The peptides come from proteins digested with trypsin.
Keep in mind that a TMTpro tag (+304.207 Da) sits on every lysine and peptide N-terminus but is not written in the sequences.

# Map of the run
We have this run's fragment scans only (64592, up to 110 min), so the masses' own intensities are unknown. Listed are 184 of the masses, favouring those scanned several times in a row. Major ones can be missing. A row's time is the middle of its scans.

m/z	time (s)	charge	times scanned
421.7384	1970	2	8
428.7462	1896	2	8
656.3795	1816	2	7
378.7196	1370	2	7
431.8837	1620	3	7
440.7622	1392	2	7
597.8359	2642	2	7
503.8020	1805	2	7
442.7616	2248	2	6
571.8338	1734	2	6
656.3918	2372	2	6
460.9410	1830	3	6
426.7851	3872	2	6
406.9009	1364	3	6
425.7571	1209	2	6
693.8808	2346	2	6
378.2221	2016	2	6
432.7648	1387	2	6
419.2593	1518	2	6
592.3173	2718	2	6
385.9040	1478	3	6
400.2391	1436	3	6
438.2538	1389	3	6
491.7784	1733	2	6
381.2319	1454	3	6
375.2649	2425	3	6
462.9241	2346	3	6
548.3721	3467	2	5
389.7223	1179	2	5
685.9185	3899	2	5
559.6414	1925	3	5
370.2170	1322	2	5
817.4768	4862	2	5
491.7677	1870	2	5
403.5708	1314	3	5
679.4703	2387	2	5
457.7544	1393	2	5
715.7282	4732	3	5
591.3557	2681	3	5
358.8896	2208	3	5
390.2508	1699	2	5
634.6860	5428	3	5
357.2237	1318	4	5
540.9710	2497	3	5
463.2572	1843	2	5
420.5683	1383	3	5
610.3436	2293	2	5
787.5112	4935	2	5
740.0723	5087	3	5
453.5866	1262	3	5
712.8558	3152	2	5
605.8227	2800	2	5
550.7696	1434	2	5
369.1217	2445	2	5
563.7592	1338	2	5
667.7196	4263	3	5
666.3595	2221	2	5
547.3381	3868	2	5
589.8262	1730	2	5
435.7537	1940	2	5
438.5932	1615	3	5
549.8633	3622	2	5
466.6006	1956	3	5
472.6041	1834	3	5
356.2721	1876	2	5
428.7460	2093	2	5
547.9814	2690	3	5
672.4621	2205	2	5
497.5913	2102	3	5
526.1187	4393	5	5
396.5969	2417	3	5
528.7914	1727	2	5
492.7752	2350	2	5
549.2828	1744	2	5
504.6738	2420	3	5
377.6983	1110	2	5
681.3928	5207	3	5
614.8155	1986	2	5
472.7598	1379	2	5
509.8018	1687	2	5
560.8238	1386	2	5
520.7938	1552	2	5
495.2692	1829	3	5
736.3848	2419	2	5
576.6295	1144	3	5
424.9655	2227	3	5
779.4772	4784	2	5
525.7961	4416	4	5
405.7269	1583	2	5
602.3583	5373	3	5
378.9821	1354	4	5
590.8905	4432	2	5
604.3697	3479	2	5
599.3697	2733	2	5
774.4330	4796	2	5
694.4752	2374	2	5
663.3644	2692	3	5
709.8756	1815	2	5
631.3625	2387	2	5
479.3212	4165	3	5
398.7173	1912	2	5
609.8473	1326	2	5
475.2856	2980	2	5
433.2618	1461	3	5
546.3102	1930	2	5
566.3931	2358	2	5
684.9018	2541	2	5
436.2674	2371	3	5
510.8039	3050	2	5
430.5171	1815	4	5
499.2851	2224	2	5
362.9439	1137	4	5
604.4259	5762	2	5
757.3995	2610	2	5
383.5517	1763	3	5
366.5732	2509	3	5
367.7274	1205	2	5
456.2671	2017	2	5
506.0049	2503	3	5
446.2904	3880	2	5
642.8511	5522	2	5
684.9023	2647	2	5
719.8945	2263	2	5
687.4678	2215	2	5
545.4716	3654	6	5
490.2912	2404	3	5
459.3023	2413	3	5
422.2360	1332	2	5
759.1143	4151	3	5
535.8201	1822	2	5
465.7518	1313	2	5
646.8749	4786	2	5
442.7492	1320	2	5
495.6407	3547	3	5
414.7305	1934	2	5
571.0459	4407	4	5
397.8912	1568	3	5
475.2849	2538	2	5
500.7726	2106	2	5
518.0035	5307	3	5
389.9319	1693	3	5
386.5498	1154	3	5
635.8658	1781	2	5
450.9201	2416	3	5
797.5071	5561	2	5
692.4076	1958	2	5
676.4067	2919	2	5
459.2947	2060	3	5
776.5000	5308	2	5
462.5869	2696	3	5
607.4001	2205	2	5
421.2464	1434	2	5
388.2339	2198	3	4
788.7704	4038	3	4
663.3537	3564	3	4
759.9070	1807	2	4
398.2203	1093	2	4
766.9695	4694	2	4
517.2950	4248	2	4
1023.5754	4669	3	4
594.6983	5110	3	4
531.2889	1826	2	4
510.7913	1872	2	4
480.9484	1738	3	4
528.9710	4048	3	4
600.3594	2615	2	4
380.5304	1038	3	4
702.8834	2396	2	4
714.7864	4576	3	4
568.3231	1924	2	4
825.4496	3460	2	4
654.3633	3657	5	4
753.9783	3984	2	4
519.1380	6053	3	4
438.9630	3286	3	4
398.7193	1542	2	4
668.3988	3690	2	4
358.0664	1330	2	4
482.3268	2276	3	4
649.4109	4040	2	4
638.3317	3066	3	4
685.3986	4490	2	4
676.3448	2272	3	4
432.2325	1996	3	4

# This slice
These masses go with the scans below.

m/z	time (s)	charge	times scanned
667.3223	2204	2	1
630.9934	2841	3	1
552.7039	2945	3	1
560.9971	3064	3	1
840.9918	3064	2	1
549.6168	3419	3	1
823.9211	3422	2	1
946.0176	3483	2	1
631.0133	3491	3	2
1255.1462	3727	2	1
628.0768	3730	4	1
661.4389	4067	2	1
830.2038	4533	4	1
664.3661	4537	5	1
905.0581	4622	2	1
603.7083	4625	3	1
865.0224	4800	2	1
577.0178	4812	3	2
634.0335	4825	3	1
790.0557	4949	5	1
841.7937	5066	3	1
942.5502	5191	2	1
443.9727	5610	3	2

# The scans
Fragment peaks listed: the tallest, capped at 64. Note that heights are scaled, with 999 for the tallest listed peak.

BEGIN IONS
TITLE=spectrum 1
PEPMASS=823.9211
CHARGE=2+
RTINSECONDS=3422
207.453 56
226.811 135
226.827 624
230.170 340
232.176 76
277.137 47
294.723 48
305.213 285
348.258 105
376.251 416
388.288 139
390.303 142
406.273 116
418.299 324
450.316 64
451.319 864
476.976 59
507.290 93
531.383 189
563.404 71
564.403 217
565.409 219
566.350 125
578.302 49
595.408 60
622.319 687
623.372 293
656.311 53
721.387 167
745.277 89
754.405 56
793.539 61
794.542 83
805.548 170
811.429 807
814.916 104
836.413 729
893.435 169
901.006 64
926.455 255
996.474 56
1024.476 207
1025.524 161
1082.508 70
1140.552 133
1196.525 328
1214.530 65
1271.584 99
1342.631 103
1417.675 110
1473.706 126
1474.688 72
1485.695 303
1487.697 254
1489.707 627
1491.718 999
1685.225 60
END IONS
Annotation:
305.21 → intact tag
348.26 → a1
376.25 → b1
451.32 → y1
507.29 → b2
566.35 → y2
622.32 → b3
623.37 → y3
721.39 → b4
754.41 → y4
811.43 → y5
814.92 → parent-H2O++
836.41 → b5
893.44 → b6
926.46 → y6
996.47 → a7
1024.48 → b7
1025.52 → y7
1140.55 → y8
1196.53 → b9
1271.58 → y9
Best hit: AMDVDGMGDK
Assignment confidence: 0.99

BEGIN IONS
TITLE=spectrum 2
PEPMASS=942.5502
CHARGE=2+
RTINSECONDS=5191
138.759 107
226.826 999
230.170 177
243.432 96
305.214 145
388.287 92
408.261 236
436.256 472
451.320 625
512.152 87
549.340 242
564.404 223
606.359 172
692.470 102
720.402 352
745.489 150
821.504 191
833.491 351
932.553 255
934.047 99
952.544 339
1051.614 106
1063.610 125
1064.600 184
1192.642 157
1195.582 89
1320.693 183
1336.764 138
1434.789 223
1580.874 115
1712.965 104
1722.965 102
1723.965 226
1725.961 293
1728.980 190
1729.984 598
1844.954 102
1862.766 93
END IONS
Annotation:
305.21 → intact tag
408.26 → a1
436.26 → b1
451.32 → y1
549.34 → b2
564.40 → y2
606.36 → b3
692.47 → y3
720.40 → b4
821.50 → y4
833.49 → b5
932.55 → b6
934.05 → parent-NH3++
952.54 → y5
1051.61 → y6
1192.64 → b8
1320.69 → b9
Best hit: MIGNLVMEQLK
Assignment confidence: 0.99

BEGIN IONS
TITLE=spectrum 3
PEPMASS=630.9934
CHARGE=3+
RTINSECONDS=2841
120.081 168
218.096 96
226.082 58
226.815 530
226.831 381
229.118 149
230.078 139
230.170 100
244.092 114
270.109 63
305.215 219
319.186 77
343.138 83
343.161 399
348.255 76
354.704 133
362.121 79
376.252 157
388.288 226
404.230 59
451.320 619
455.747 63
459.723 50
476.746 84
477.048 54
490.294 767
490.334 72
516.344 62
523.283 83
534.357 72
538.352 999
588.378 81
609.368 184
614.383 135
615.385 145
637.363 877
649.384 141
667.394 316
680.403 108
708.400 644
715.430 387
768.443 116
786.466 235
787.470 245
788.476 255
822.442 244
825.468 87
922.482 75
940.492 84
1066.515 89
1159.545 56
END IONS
Annotation:
120.08 → imm. F
226.08 → int(NE-H2O)
244.09 → int(NE)
305.22 → intact tag
348.26 → a1
376.25 → b1
404.23 → y5-H2O++
451.32 → y1
490.29 → b2
538.35 → y2
609.37 → a3
637.36 → b3
649.38 → y3-H2O
667.39 → y3
680.40 → a4
708.40 → b4
768.44 → y4
822.44 → b5
825.47 → y5
922.48 → y6-H2O
940.49 → y6
1066.52 → b7
Best hit: ANFANEDGTESK
Assignment confidence: 0.99

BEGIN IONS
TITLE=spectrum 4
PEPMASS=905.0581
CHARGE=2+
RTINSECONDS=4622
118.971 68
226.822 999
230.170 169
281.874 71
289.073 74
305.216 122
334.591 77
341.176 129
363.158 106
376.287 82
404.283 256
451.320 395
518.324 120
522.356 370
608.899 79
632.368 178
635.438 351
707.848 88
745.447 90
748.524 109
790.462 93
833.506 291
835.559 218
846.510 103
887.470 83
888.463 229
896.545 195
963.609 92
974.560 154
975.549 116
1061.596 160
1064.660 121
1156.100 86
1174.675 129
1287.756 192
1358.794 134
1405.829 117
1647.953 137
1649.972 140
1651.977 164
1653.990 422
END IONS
Annotation:
305.22 → intact tag
376.29 → a1
404.28 → b1
451.32 → y1
518.32 → b2
522.36 → y2
632.37 → b3
635.44 → y3
745.45 → b4
748.52 → y4
835.56 → y5
896.55 → parent-NH3++
963.61 → y6
974.56 → b6
1061.60 → b7
1064.66 → y7
1174.68 → b8
1287.76 → b9
1358.79 → b10
1405.83 → y10
Best hit: VNNLTQSILAK
Assignment confidence: 0.99

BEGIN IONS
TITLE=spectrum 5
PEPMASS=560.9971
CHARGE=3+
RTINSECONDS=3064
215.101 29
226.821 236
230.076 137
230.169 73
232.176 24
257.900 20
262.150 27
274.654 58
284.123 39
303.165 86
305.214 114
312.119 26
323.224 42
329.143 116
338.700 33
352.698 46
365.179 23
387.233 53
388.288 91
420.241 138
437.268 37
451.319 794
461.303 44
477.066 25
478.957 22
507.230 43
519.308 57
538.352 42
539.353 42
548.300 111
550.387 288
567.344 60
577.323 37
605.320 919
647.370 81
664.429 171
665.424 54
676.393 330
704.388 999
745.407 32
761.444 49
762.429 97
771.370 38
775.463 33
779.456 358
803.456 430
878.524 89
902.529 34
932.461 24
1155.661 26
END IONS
Annotation:
215.10 → int(VN(+0.98))
230.08 → int(N(+0.98)N)
305.21 → intact tag
329.14 → int(VN(+0.98)N)
420.24 → b1
451.32 → y1
548.30 → b2
550.39 → y2
567.34 → y8++
577.32 → a3
605.32 → b3
664.43 → y3
676.39 → a4
704.39 → b4
761.44 → y4-H2O
762.43 → y4-NH3
775.46 → a5
779.46 → y4
803.46 → b5
878.52 → y5
902.53 → b6
Best hit: DQGVVVN(+0.98)NVK
Assignment confidence: 0.90
Lower-ranked matches: DQGVVVNN(+0.98)VK, 0.05
Localization is not certain.

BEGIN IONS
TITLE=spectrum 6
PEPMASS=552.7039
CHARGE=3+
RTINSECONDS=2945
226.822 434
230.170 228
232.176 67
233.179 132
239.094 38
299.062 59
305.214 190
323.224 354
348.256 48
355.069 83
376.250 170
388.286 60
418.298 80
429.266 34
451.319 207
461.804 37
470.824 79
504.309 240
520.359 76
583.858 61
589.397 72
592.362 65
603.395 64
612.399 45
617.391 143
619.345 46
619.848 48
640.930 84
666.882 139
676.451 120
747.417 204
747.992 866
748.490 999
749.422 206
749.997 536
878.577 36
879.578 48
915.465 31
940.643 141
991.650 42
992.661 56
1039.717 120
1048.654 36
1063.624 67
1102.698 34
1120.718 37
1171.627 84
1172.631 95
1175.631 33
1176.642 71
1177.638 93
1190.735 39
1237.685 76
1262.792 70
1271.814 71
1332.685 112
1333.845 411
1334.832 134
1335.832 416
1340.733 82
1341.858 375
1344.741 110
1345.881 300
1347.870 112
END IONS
Annotation:
305.21 → intact tag
348.26 → a1
376.25 → b1
451.32 → y1
470.82 → y3++
504.31 → b2
520.36 → y4++
589.40 → a3
603.40 → b6++
617.39 → b3
640.93 → y6++
940.64 → y3
1039.72 → y4
Best hit: AQIVGKK
Assignment confidence: 0.90

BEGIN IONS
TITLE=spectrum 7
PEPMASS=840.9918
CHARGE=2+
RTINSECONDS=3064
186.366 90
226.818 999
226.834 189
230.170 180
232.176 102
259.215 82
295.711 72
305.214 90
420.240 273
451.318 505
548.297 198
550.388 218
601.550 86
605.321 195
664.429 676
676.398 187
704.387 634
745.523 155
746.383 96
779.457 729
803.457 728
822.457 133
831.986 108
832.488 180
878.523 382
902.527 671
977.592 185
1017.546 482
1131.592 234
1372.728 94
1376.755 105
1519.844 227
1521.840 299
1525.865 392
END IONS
The same neutral mass as scan 5, in a different charge state and at about the same time. Shared peaks include that scan's b4, b5, b6, y1, y2, y3, y4 and y5.
Annotation:
305.21 → intact tag
420.24 → b1
451.32 → y1
548.30 → b2
550.39 → y2
605.32 → b3
664.43 → y3
704.39 → b4
779.46 → y4
803.46 → b5
831.99 → parent-H2O++
832.49 → parent-H2O++ isotope
878.52 → y5
902.53 → b6
977.59 → y6
1017.55 → b7
1131.59 → b8
Best hit: DQGVVVN(+0.98)NVK
Assignment confidence: 0.99

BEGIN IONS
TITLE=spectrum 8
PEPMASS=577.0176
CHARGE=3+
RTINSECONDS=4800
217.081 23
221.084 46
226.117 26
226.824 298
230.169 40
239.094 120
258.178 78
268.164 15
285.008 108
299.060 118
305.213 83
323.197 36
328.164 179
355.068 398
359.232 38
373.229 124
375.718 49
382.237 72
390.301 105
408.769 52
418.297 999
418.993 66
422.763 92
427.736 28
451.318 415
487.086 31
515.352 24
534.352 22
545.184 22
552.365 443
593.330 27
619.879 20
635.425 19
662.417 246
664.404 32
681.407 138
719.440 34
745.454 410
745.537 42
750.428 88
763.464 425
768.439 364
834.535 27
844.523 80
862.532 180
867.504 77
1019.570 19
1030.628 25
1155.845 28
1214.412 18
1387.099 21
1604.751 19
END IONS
Annotation:
217.08 → int(SE)
305.21 → intact tag
375.72 → y4-H2O++
390.30 → a1
418.30 → b1
451.32 → y1
515.35 → b2
534.35 → y2-H2O
552.37 → y2
662.42 → b3
681.41 → y3
745.45 → b4-H2O
750.43 → y4-H2O
763.46 → b4
768.44 → y4
834.54 → a5
844.52 → b5-H2O
862.53 → b5
867.50 → y5
1030.63 → b7-H2O
Best hit: IPFTVVSETK
Assignment confidence: 0.99

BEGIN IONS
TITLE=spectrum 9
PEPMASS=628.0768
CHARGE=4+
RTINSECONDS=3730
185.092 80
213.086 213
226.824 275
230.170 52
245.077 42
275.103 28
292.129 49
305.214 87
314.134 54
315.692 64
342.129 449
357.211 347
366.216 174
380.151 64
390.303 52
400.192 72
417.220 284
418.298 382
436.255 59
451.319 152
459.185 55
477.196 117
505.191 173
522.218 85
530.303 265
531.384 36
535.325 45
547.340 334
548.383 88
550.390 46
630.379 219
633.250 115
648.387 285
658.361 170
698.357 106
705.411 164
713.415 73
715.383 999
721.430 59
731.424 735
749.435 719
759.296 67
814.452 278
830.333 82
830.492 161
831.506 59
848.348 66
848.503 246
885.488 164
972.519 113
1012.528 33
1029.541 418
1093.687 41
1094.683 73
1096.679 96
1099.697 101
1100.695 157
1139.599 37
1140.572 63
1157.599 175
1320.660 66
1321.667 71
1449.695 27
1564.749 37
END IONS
Annotation:
185.09 → int(PD-CO)
213.09 → int(PD)
245.08 → int(DE)
292.13 → int(YQ)
305.21 → intact tag
342.13 → int(PDE)
390.30 → a1
400.19 → y3-NH3
417.22 → y3
418.30 → b1
505.19 → int(PDEY)
530.30 → y4
547.34 → b2
630.38 → b3-H2O
633.25 → int(PDEYQ)
648.39 → b3
658.36 → y5
698.36 → y6-NH3
715.38 → y6
731.42 → b4-H2O
749.44 → b4
814.45 → y7
830.49 → b5-H2O
848.50 → b5
885.49 → y8
972.52 → y9
1029.54 → y10
1139.60 → y11-H2O
1140.57 → y11-NH3
1157.60 → y11
1320.66 → y12
1321.67 → y12 isotope
1449.70 → y13
Best hit: LETTVPDEYQGSAVGQINQR
Assignment confidence: 0.99

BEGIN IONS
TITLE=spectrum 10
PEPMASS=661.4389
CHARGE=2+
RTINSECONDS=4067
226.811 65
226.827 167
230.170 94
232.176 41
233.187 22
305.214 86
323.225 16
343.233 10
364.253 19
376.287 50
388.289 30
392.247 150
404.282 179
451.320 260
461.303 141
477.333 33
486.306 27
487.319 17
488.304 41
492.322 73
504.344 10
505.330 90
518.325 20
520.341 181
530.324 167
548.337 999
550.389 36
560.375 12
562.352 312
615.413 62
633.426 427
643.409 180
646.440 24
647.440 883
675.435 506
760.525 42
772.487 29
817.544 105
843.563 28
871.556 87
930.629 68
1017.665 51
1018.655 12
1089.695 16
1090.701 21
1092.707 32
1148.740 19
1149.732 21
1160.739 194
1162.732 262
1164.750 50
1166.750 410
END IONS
Annotation:
305.21 → intact tag
364.25 → a1
392.25 → b1
451.32 → y1
477.33 → a2
487.32 → b2-H2O
505.33 → b2
550.39 → y2
562.35 → b3
647.44 → y3
675.44 → b4
760.53 → y4
772.49 → b5
817.54 → y5
843.56 → a6
871.56 → b6
930.63 → y6
Best hit: SLGLPVK
Assignment confidence: 0.85
Lower-ranked matches: SLGIPVK, 0.10
The sequence fits with Ile and with Leu.

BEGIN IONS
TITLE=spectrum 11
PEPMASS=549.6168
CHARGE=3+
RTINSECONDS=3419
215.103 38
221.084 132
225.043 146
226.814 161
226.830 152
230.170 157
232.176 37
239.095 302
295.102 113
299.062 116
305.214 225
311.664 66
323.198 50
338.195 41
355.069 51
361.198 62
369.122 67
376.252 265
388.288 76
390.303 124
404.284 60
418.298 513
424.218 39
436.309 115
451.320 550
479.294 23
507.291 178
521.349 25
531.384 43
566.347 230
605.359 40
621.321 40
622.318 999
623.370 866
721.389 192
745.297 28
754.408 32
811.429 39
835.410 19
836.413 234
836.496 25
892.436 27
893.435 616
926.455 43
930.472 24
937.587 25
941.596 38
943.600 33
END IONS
The same neutral mass as scan 1, in a different charge state and at about the same time. Recurring here: that scan's b5, b6, y1, y2, y3, y4, y5 and y6.
Annotation:
215.10 → int(DV)
305.21 → intact tag
376.25 → b1
451.32 → y1
479.29 → a2
507.29 → b2
566.35 → y2
605.36 → y3-H2O
622.32 → b3
623.37 → y3
721.39 → b4
754.41 → y4
811.43 → y5
836.41 → b5
893.44 → b6
926.46 → y6
Best hit: AMDVDGMGDK
Assignment confidence: 0.99

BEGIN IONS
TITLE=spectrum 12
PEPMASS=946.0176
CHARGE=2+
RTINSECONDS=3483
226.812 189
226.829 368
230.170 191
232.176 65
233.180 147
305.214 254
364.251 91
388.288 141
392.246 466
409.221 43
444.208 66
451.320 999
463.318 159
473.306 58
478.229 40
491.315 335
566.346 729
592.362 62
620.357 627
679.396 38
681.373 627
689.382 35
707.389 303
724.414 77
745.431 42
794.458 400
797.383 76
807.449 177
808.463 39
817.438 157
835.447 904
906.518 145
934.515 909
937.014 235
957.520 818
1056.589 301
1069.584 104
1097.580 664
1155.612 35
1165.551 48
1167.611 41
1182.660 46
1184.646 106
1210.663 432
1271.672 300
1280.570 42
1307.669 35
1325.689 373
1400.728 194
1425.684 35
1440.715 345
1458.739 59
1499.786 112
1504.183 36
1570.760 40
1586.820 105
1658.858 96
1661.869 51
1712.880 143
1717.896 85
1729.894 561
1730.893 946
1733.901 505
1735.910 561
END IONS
Annotation:
305.21 → intact tag
364.25 → a1
392.25 → b1
444.21 → int(VESQ)
451.32 → y1
463.32 → a2
473.31 → b2-H2O
478.23 → int(SQVY)
491.32 → b2
566.35 → y2
592.36 → a3
620.36 → b3
679.40 → a4
681.37 → y3
689.38 → b4-H2O
707.39 → b4
794.46 → y4
807.45 → a5
817.44 → b5-H2O
835.45 → b5
906.52 → a6
934.52 → b6
937.01 → parent-H2O++
957.52 → y5
1056.59 → y6
1069.58 → a7
1097.58 → b7
1167.61 → y7-NH3
1182.66 → a8
1184.65 → y7
1210.66 → b8
1271.67 → y8
1307.67 → b9-H2O
1325.69 → b9
1400.73 → y9
1440.72 → b10
1499.79 → y10
Best hit: SVESQVYIDDK
Assignment confidence: 0.99

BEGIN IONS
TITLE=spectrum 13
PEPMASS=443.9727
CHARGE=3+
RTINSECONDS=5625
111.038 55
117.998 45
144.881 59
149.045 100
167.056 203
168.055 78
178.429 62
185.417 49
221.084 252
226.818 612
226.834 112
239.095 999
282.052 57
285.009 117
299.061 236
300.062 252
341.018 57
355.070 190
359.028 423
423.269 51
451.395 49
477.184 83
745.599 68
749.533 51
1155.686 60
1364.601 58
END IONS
Annotation: none made
Best hit: no reliable match

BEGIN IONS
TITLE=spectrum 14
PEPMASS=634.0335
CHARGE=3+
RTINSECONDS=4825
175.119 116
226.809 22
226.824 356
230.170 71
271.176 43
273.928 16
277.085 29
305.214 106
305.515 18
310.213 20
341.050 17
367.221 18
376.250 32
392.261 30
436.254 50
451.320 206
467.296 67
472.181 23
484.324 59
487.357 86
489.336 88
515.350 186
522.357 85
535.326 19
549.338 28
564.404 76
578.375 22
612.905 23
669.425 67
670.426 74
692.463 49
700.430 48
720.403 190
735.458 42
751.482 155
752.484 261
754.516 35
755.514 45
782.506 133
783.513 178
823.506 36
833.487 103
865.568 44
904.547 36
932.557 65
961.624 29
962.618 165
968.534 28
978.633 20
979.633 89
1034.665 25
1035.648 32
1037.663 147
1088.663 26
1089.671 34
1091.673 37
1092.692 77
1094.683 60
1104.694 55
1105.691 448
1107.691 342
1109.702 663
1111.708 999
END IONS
Compared with scan 2, this peptide measures about 15.99 Da heavier. Recurring here: that scan's b1, b2, b4, b5, b6, y1, y2 and y3. Shifted by that mass: that scan's y5 to 968.53.
Annotation:
305.21 → intact tag
436.25 → b1
451.32 → y1
549.34 → b2
564.40 → y2
692.46 → y3
720.40 → b4
833.49 → b5
904.55 → y5-CH4SO
932.56 → b6
968.53 → y5
Best hit: MIGNLVM(+15.99)EQLK
Assignment confidence: 0.90

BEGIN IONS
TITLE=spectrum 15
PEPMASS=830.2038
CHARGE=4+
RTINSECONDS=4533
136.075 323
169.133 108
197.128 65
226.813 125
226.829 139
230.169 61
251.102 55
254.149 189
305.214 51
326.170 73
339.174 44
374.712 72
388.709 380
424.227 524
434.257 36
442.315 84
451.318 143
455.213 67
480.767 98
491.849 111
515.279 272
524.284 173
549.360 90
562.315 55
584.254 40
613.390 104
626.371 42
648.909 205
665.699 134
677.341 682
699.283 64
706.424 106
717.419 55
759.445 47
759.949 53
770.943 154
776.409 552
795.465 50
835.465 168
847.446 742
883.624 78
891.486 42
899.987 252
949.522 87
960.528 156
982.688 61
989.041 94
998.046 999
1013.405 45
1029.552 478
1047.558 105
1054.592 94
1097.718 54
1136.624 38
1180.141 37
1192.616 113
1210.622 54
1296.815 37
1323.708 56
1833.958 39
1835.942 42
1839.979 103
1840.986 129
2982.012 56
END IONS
Annotation:
136.08 → imm. Y
169.13 → int(PV-CO)
197.13 → int(PV)
251.10 → int(SY)
305.21 → intact tag
326.17 → int(PVE)
434.26 → b1
442.32 → y2++
451.32 → y1
455.21 → int(PVEE)
491.85 → y3++
549.36 → y4++
562.32 → b3
584.25 → int(PVEEE)
613.39 → y5++
648.91 → y6++
665.70 → y12+++
677.34 → b4
699.28 → int(PVEEED)
706.42 → y7++
770.94 → y8++
776.41 → b5
835.47 → y9++
847.45 → b6
883.62 → y2
899.99 → y10++
949.52 → y11++
960.53 → b7
982.69 → y3
989.04 → y12-H2O++
998.05 → y12++
1029.55 → b8-H2O
1047.56 → b8
1054.59 → y13++
1097.72 → y4
1192.62 → b9-H2O
1210.62 → b9
1296.82 → y6
1323.71 → b10
Best hit: EGADVAISYLPVEEEDAQDVKK
Assignment confidence: 0.99

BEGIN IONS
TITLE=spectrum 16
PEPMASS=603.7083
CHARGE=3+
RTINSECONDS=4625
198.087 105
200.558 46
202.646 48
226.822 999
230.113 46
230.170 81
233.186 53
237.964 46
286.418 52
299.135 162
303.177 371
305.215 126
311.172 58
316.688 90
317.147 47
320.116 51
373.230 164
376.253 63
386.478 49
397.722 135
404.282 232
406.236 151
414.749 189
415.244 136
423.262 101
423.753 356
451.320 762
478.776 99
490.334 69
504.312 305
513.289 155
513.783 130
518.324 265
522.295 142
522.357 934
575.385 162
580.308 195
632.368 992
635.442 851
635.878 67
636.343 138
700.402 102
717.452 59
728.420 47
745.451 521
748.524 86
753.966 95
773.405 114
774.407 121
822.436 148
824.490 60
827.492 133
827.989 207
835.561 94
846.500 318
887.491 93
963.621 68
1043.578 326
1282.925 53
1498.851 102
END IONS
Same neutral mass as scan 4, in a different charge state and at about the same time. Shared peaks include scan 4's b3, b4, y1, y2, y3, y4, y5 and y6.
Annotation:
230.11 → int(TQ)
299.14 → int(TQS-H2O)
305.22 → intact tag
317.15 → int(TQS)
404.28 → b1
451.32 → y1
490.33 → a2
518.32 → b2
522.36 → y2
632.37 → b3
635.44 → y3
728.42 → b4-NH3
745.45 → b4
748.52 → y4
835.56 → y5
846.50 → b5
963.62 → y6
1043.58 → b7-H2O
Best hit: VNNLTQSILAK
Assignment confidence: 0.99
Probable co-eluting peptide: GSMIEVLHSNFIR (3+, m/z 603.00): b3 580.31, y5 636.34, y6 773.41, b5 822.44

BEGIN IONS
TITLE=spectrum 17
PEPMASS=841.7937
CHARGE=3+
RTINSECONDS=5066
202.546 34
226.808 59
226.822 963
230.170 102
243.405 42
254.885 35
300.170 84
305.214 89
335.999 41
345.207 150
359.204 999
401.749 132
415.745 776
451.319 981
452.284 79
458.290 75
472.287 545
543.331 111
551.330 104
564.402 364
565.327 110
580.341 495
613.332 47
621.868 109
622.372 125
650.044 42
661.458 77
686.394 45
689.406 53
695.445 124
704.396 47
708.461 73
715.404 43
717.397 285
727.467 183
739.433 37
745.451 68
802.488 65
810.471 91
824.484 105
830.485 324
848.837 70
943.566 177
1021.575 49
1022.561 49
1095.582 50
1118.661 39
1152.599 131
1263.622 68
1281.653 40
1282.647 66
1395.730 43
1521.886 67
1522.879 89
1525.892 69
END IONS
Annotation:
300.17 → int(IW)
305.21 → intact tag
359.20 → b3++
415.75 → b4++
451.32 → y1
452.28 → b1
472.29 → b5++
564.40 → y2
565.33 → b6++
580.34 → b2
621.87 → b7++
622.37 → b7++ isotope
686.39 → b8++
689.41 → a3
695.45 → y3
717.40 → b3
802.49 → a4
810.47 → y4
830.49 → b4
943.57 → b5
1095.58 → y7
1152.60 → y8
1263.62 → y9-H2O
1281.65 → y9
Best hit: FQHLIWLEGGNNDMIK
Assignment confidence: 0.99

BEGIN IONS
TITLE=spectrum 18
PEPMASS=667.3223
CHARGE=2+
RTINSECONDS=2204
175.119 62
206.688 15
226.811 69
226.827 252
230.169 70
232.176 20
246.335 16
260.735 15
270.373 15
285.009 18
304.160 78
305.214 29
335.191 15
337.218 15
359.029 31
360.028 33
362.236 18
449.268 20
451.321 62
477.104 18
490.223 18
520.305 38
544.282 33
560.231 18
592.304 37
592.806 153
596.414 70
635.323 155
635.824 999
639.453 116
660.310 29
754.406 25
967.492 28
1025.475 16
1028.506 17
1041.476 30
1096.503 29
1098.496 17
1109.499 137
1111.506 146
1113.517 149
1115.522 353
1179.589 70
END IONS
Annotation:
175.12 → y1
304.16 → y2
305.21 → intact tag
362.24 → b1
449.27 → b2
520.31 → b3
635.32 → parent-CH4SO++
754.41 → b5
Best hit: GSAFSM(+15.99)EER
Assignment confidence: 0.90

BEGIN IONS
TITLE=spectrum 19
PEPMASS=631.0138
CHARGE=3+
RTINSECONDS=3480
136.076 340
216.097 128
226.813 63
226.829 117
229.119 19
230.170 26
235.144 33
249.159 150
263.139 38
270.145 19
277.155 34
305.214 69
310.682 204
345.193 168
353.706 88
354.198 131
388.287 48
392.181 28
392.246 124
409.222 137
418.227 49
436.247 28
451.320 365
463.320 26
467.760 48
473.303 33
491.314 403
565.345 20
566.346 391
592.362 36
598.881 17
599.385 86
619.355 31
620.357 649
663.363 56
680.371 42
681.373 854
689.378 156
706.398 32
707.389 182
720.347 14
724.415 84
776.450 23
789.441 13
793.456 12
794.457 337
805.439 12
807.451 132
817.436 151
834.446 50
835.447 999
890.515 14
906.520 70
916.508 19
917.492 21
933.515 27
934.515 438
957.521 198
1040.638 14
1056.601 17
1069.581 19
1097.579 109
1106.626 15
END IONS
Same neutral mass as scan 12, at another charge and at about the same time. Shared peaks include scan 12's b5, b6, b7, y1, y2, y3, y4 and y5.
Annotation:
136.08 → imm. Y
216.10 → int(SQ)
229.12 → int(VE)
235.14 → int(VY-CO)
249.16 → int(YI-CO)
263.14 → int(VY)
277.16 → int(YI)
305.21 → intact tag
392.18 → int(YID)
392.25 → b1
451.32 → y1
463.32 → a2
473.30 → b2-H2O
491.31 → b2
566.35 → y2
592.36 → a3
620.36 → b3
663.36 → y3-H2O
681.37 → y3
689.38 → b4-H2O
707.39 → b4
776.45 → y4-H2O
794.46 → y4
807.45 → a5
817.44 → b5-H2O
835.45 → b5
906.52 → a6
916.51 → b6-H2O
917.49 → b6-NH3
934.52 → b6
957.52 → y5
1069.58 → a7
1097.58 → b7
Best hit: SVESQVYIDDK
Assignment confidence: 0.99

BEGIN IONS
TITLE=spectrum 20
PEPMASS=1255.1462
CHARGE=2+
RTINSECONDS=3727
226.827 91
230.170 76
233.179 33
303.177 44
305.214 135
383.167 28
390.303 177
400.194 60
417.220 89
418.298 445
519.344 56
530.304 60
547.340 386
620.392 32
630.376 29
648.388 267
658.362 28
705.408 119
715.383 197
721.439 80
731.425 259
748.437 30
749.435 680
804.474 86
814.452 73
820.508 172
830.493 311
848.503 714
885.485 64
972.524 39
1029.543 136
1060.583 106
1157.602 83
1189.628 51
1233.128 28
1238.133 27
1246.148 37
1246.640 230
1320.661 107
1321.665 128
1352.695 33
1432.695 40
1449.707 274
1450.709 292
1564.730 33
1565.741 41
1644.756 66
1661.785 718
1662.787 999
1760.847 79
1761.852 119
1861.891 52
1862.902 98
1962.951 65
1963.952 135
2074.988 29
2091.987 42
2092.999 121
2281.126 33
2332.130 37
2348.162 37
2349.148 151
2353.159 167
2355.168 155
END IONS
Same neutral mass as scan 9, in a different charge state and at about the same time. The peaks in common include scan 9's y6, y7, y8, y9, y10, y11, y12 and y13.
Annotation:
303.18 → y2
305.21 → intact tag
390.30 → a1
400.19 → y3-NH3
417.22 → y3
418.30 → b1
519.34 → a2
530.30 → y4
547.34 → b2
620.39 → a3
630.38 → b3-H2O
648.39 → b3
658.36 → y5
715.38 → y6
721.44 → a4
731.43 → b4-H2O
749.44 → b4
814.45 → y7
820.51 → a5
830.49 → b5-H2O
848.50 → b5
885.49 → y8
972.52 → y9
1029.54 → y10
1060.58 → b7
1157.60 → y11
1189.63 → b8
1246.15 → parent-H2O++
1246.64 → parent-NH3++
1320.66 → y12
1321.67 → y12 isotope
1352.70 → b9
1449.71 → y13
1450.71 → y13 isotope
1564.73 → y14
1565.74 → y14 isotope
1644.76 → y15-NH3
1661.79 → y15
1662.79 → y15 isotope
1760.85 → y16
1761.85 → y16 isotope
1861.89 → y17
1862.90 → y17 isotope
1962.95 → y18
1963.95 → y18 isotope
2091.99 → y19
Best hit: LETTVPDEYQGSAVGQINQR
Assignment confidence: 0.99

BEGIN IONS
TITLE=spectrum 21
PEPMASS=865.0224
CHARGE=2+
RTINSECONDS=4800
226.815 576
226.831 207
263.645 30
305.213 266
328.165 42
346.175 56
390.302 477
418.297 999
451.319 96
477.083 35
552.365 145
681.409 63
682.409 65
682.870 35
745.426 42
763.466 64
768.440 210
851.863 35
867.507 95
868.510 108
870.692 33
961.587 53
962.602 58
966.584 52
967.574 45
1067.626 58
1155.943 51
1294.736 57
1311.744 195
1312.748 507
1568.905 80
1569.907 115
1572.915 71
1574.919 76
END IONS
Same neutral mass as scan 8, at another charge and at about the same time. Shared peaks include scan 8's b1, b4, y1, y2, y3, y4 and y5.
Annotation:
305.21 → intact tag
328.17 → int(PFT-H2O)
346.18 → int(PFT)
390.30 → a1
418.30 → b1
451.32 → y1
552.37 → y2
681.41 → y3
763.47 → b4
768.44 → y4
867.51 → y5
966.58 → y6
1067.63 → y7
1311.74 → y9
Best hit: IPFTVVSETK
Assignment confidence: 0.99

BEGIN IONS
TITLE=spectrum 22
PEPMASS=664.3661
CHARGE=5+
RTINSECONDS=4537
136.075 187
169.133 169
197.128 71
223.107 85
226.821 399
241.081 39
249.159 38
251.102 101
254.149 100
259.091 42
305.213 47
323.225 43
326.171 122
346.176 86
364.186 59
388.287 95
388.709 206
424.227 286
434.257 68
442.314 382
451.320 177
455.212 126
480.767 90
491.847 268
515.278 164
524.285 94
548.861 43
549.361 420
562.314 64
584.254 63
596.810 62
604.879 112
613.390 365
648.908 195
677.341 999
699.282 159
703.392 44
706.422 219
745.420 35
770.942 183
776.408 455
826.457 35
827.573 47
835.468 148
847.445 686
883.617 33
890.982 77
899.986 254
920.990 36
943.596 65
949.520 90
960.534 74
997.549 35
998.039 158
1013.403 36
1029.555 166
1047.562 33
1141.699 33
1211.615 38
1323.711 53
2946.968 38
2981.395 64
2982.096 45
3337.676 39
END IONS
Same neutral mass as scan 15, in a different charge state and at about the same time. Recurring here: scan 15's y5++, y6++, y7++, y8++, y9++, y10++, y11++ and y12++.
Annotation:
136.08 → imm. Y
169.13 → int(PV-CO)
197.13 → int(PV)
223.11 → int(SY-CO)
241.08 → int(EE-H2O)
251.10 → int(SY)
259.09 → int(EE)
305.21 → intact tag
326.17 → int(PVE)
346.18 → int(ISY-H2O)
364.19 → int(ISY)
434.26 → b1
442.31 → y2++
451.32 → y1
455.21 → int(PVEE)
491.85 → y3++
549.36 → y4++
562.31 → b3
584.25 → int(PVEEE)
604.88 → y5-NH3++
613.39 → y5++
648.91 → y6++
677.34 → b4
699.28 → int(PVEEED)
703.39 → y13+++
706.42 → y7++
770.94 → y8++
776.41 → b5
826.46 → y9-H2O++
835.47 → y9++
847.45 → b6
883.62 → y2
890.98 → y10-H2O++
899.99 → y10++
949.52 → y11++
960.53 → b7
998.04 → y12++
1029.56 → b8-H2O
1047.56 → b8
1323.71 → b10
Best hit: EGADVAISYLPVEEEDAQDVKK
Assignment confidence: 0.99

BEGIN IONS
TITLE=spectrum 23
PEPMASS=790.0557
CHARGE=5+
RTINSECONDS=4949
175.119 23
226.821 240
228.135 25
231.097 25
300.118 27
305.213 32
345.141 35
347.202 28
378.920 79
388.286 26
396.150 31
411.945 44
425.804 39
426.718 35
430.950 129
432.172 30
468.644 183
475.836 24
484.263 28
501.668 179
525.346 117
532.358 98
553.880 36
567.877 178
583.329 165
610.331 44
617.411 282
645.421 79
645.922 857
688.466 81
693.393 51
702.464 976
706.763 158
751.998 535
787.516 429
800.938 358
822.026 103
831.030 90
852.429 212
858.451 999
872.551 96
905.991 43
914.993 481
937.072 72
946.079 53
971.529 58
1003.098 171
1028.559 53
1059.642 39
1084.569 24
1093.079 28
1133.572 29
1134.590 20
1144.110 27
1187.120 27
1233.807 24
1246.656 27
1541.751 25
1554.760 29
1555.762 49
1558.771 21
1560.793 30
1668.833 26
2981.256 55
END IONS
Annotation:
175.12 → y1
228.14 → int(NL)
231.10 → int(TE)
305.21 → intact tag
345.14 → int(TEN)
347.20 → y3
425.80 → b2++
426.72 → y8++
432.17 → int(STEN)
484.26 → y4
532.36 → b4++
567.88 → b5++
583.33 → y5
610.33 → y15+++
617.41 → b6++
645.92 → b7++
693.39 → y10++
702.46 → b8++
752.00 → b9++
787.52 → b10++
800.94 → y13++
822.03 → b11-H2O++
831.03 → b11++
852.43 → y8
858.45 → y14++
872.55 → b12-H2O++
905.99 → y15-H2O++
914.99 → y15++
937.07 → b13-H2O++
946.08 → b13++
971.53 → y16++
1003.10 → b14++
1028.56 → y17++
1059.64 → b15++
1084.57 → y18-NH3++
1093.08 → y18++
1134.59 → y19-H2O++
1187.12 → y20++
1233.81 → b6
Best hit: LKVNAVGLVASTENLIN(+0.98)GSATKPGDVHTAR
Assignment confidence: 0.98

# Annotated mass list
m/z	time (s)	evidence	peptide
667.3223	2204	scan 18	GSAFSM(+15.99)EER
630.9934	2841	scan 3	ANFANEDGTESK
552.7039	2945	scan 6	AQIVGKK
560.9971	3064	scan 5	DQGVVVN(+0.98)NVK (site uncertain)
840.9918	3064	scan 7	DQGVVVN(+0.98)NVK
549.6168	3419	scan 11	AMDVDGMGDK
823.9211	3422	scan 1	AMDVDGMGDK
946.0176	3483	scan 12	SVESQVYIDDK
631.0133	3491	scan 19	SVESQVYIDDK
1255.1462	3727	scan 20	LETTVPDEYQGSAVGQINQR
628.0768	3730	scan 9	LETTVPDEYQGSAVGQINQR
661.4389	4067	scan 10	SLGLPVK
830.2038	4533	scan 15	EGADVAISYLPVEEEDAQDVKK
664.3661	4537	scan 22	EGADVAISYLPVEEEDAQDVKK
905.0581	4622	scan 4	VNNLTQSILAK
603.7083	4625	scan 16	VNNLTQSILAK
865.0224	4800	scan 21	IPFTVVSETK
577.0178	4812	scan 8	IPFTVVSETK
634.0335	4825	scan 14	MIGNLVM(+15.99)EQLK
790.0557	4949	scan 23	LKVNAVGLVASTENLIN(+0.98)GSATKPGDVHTAR
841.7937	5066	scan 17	FQHLIWLEGGNNDMIK
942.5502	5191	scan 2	MIGNLVMEQLK
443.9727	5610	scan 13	unknown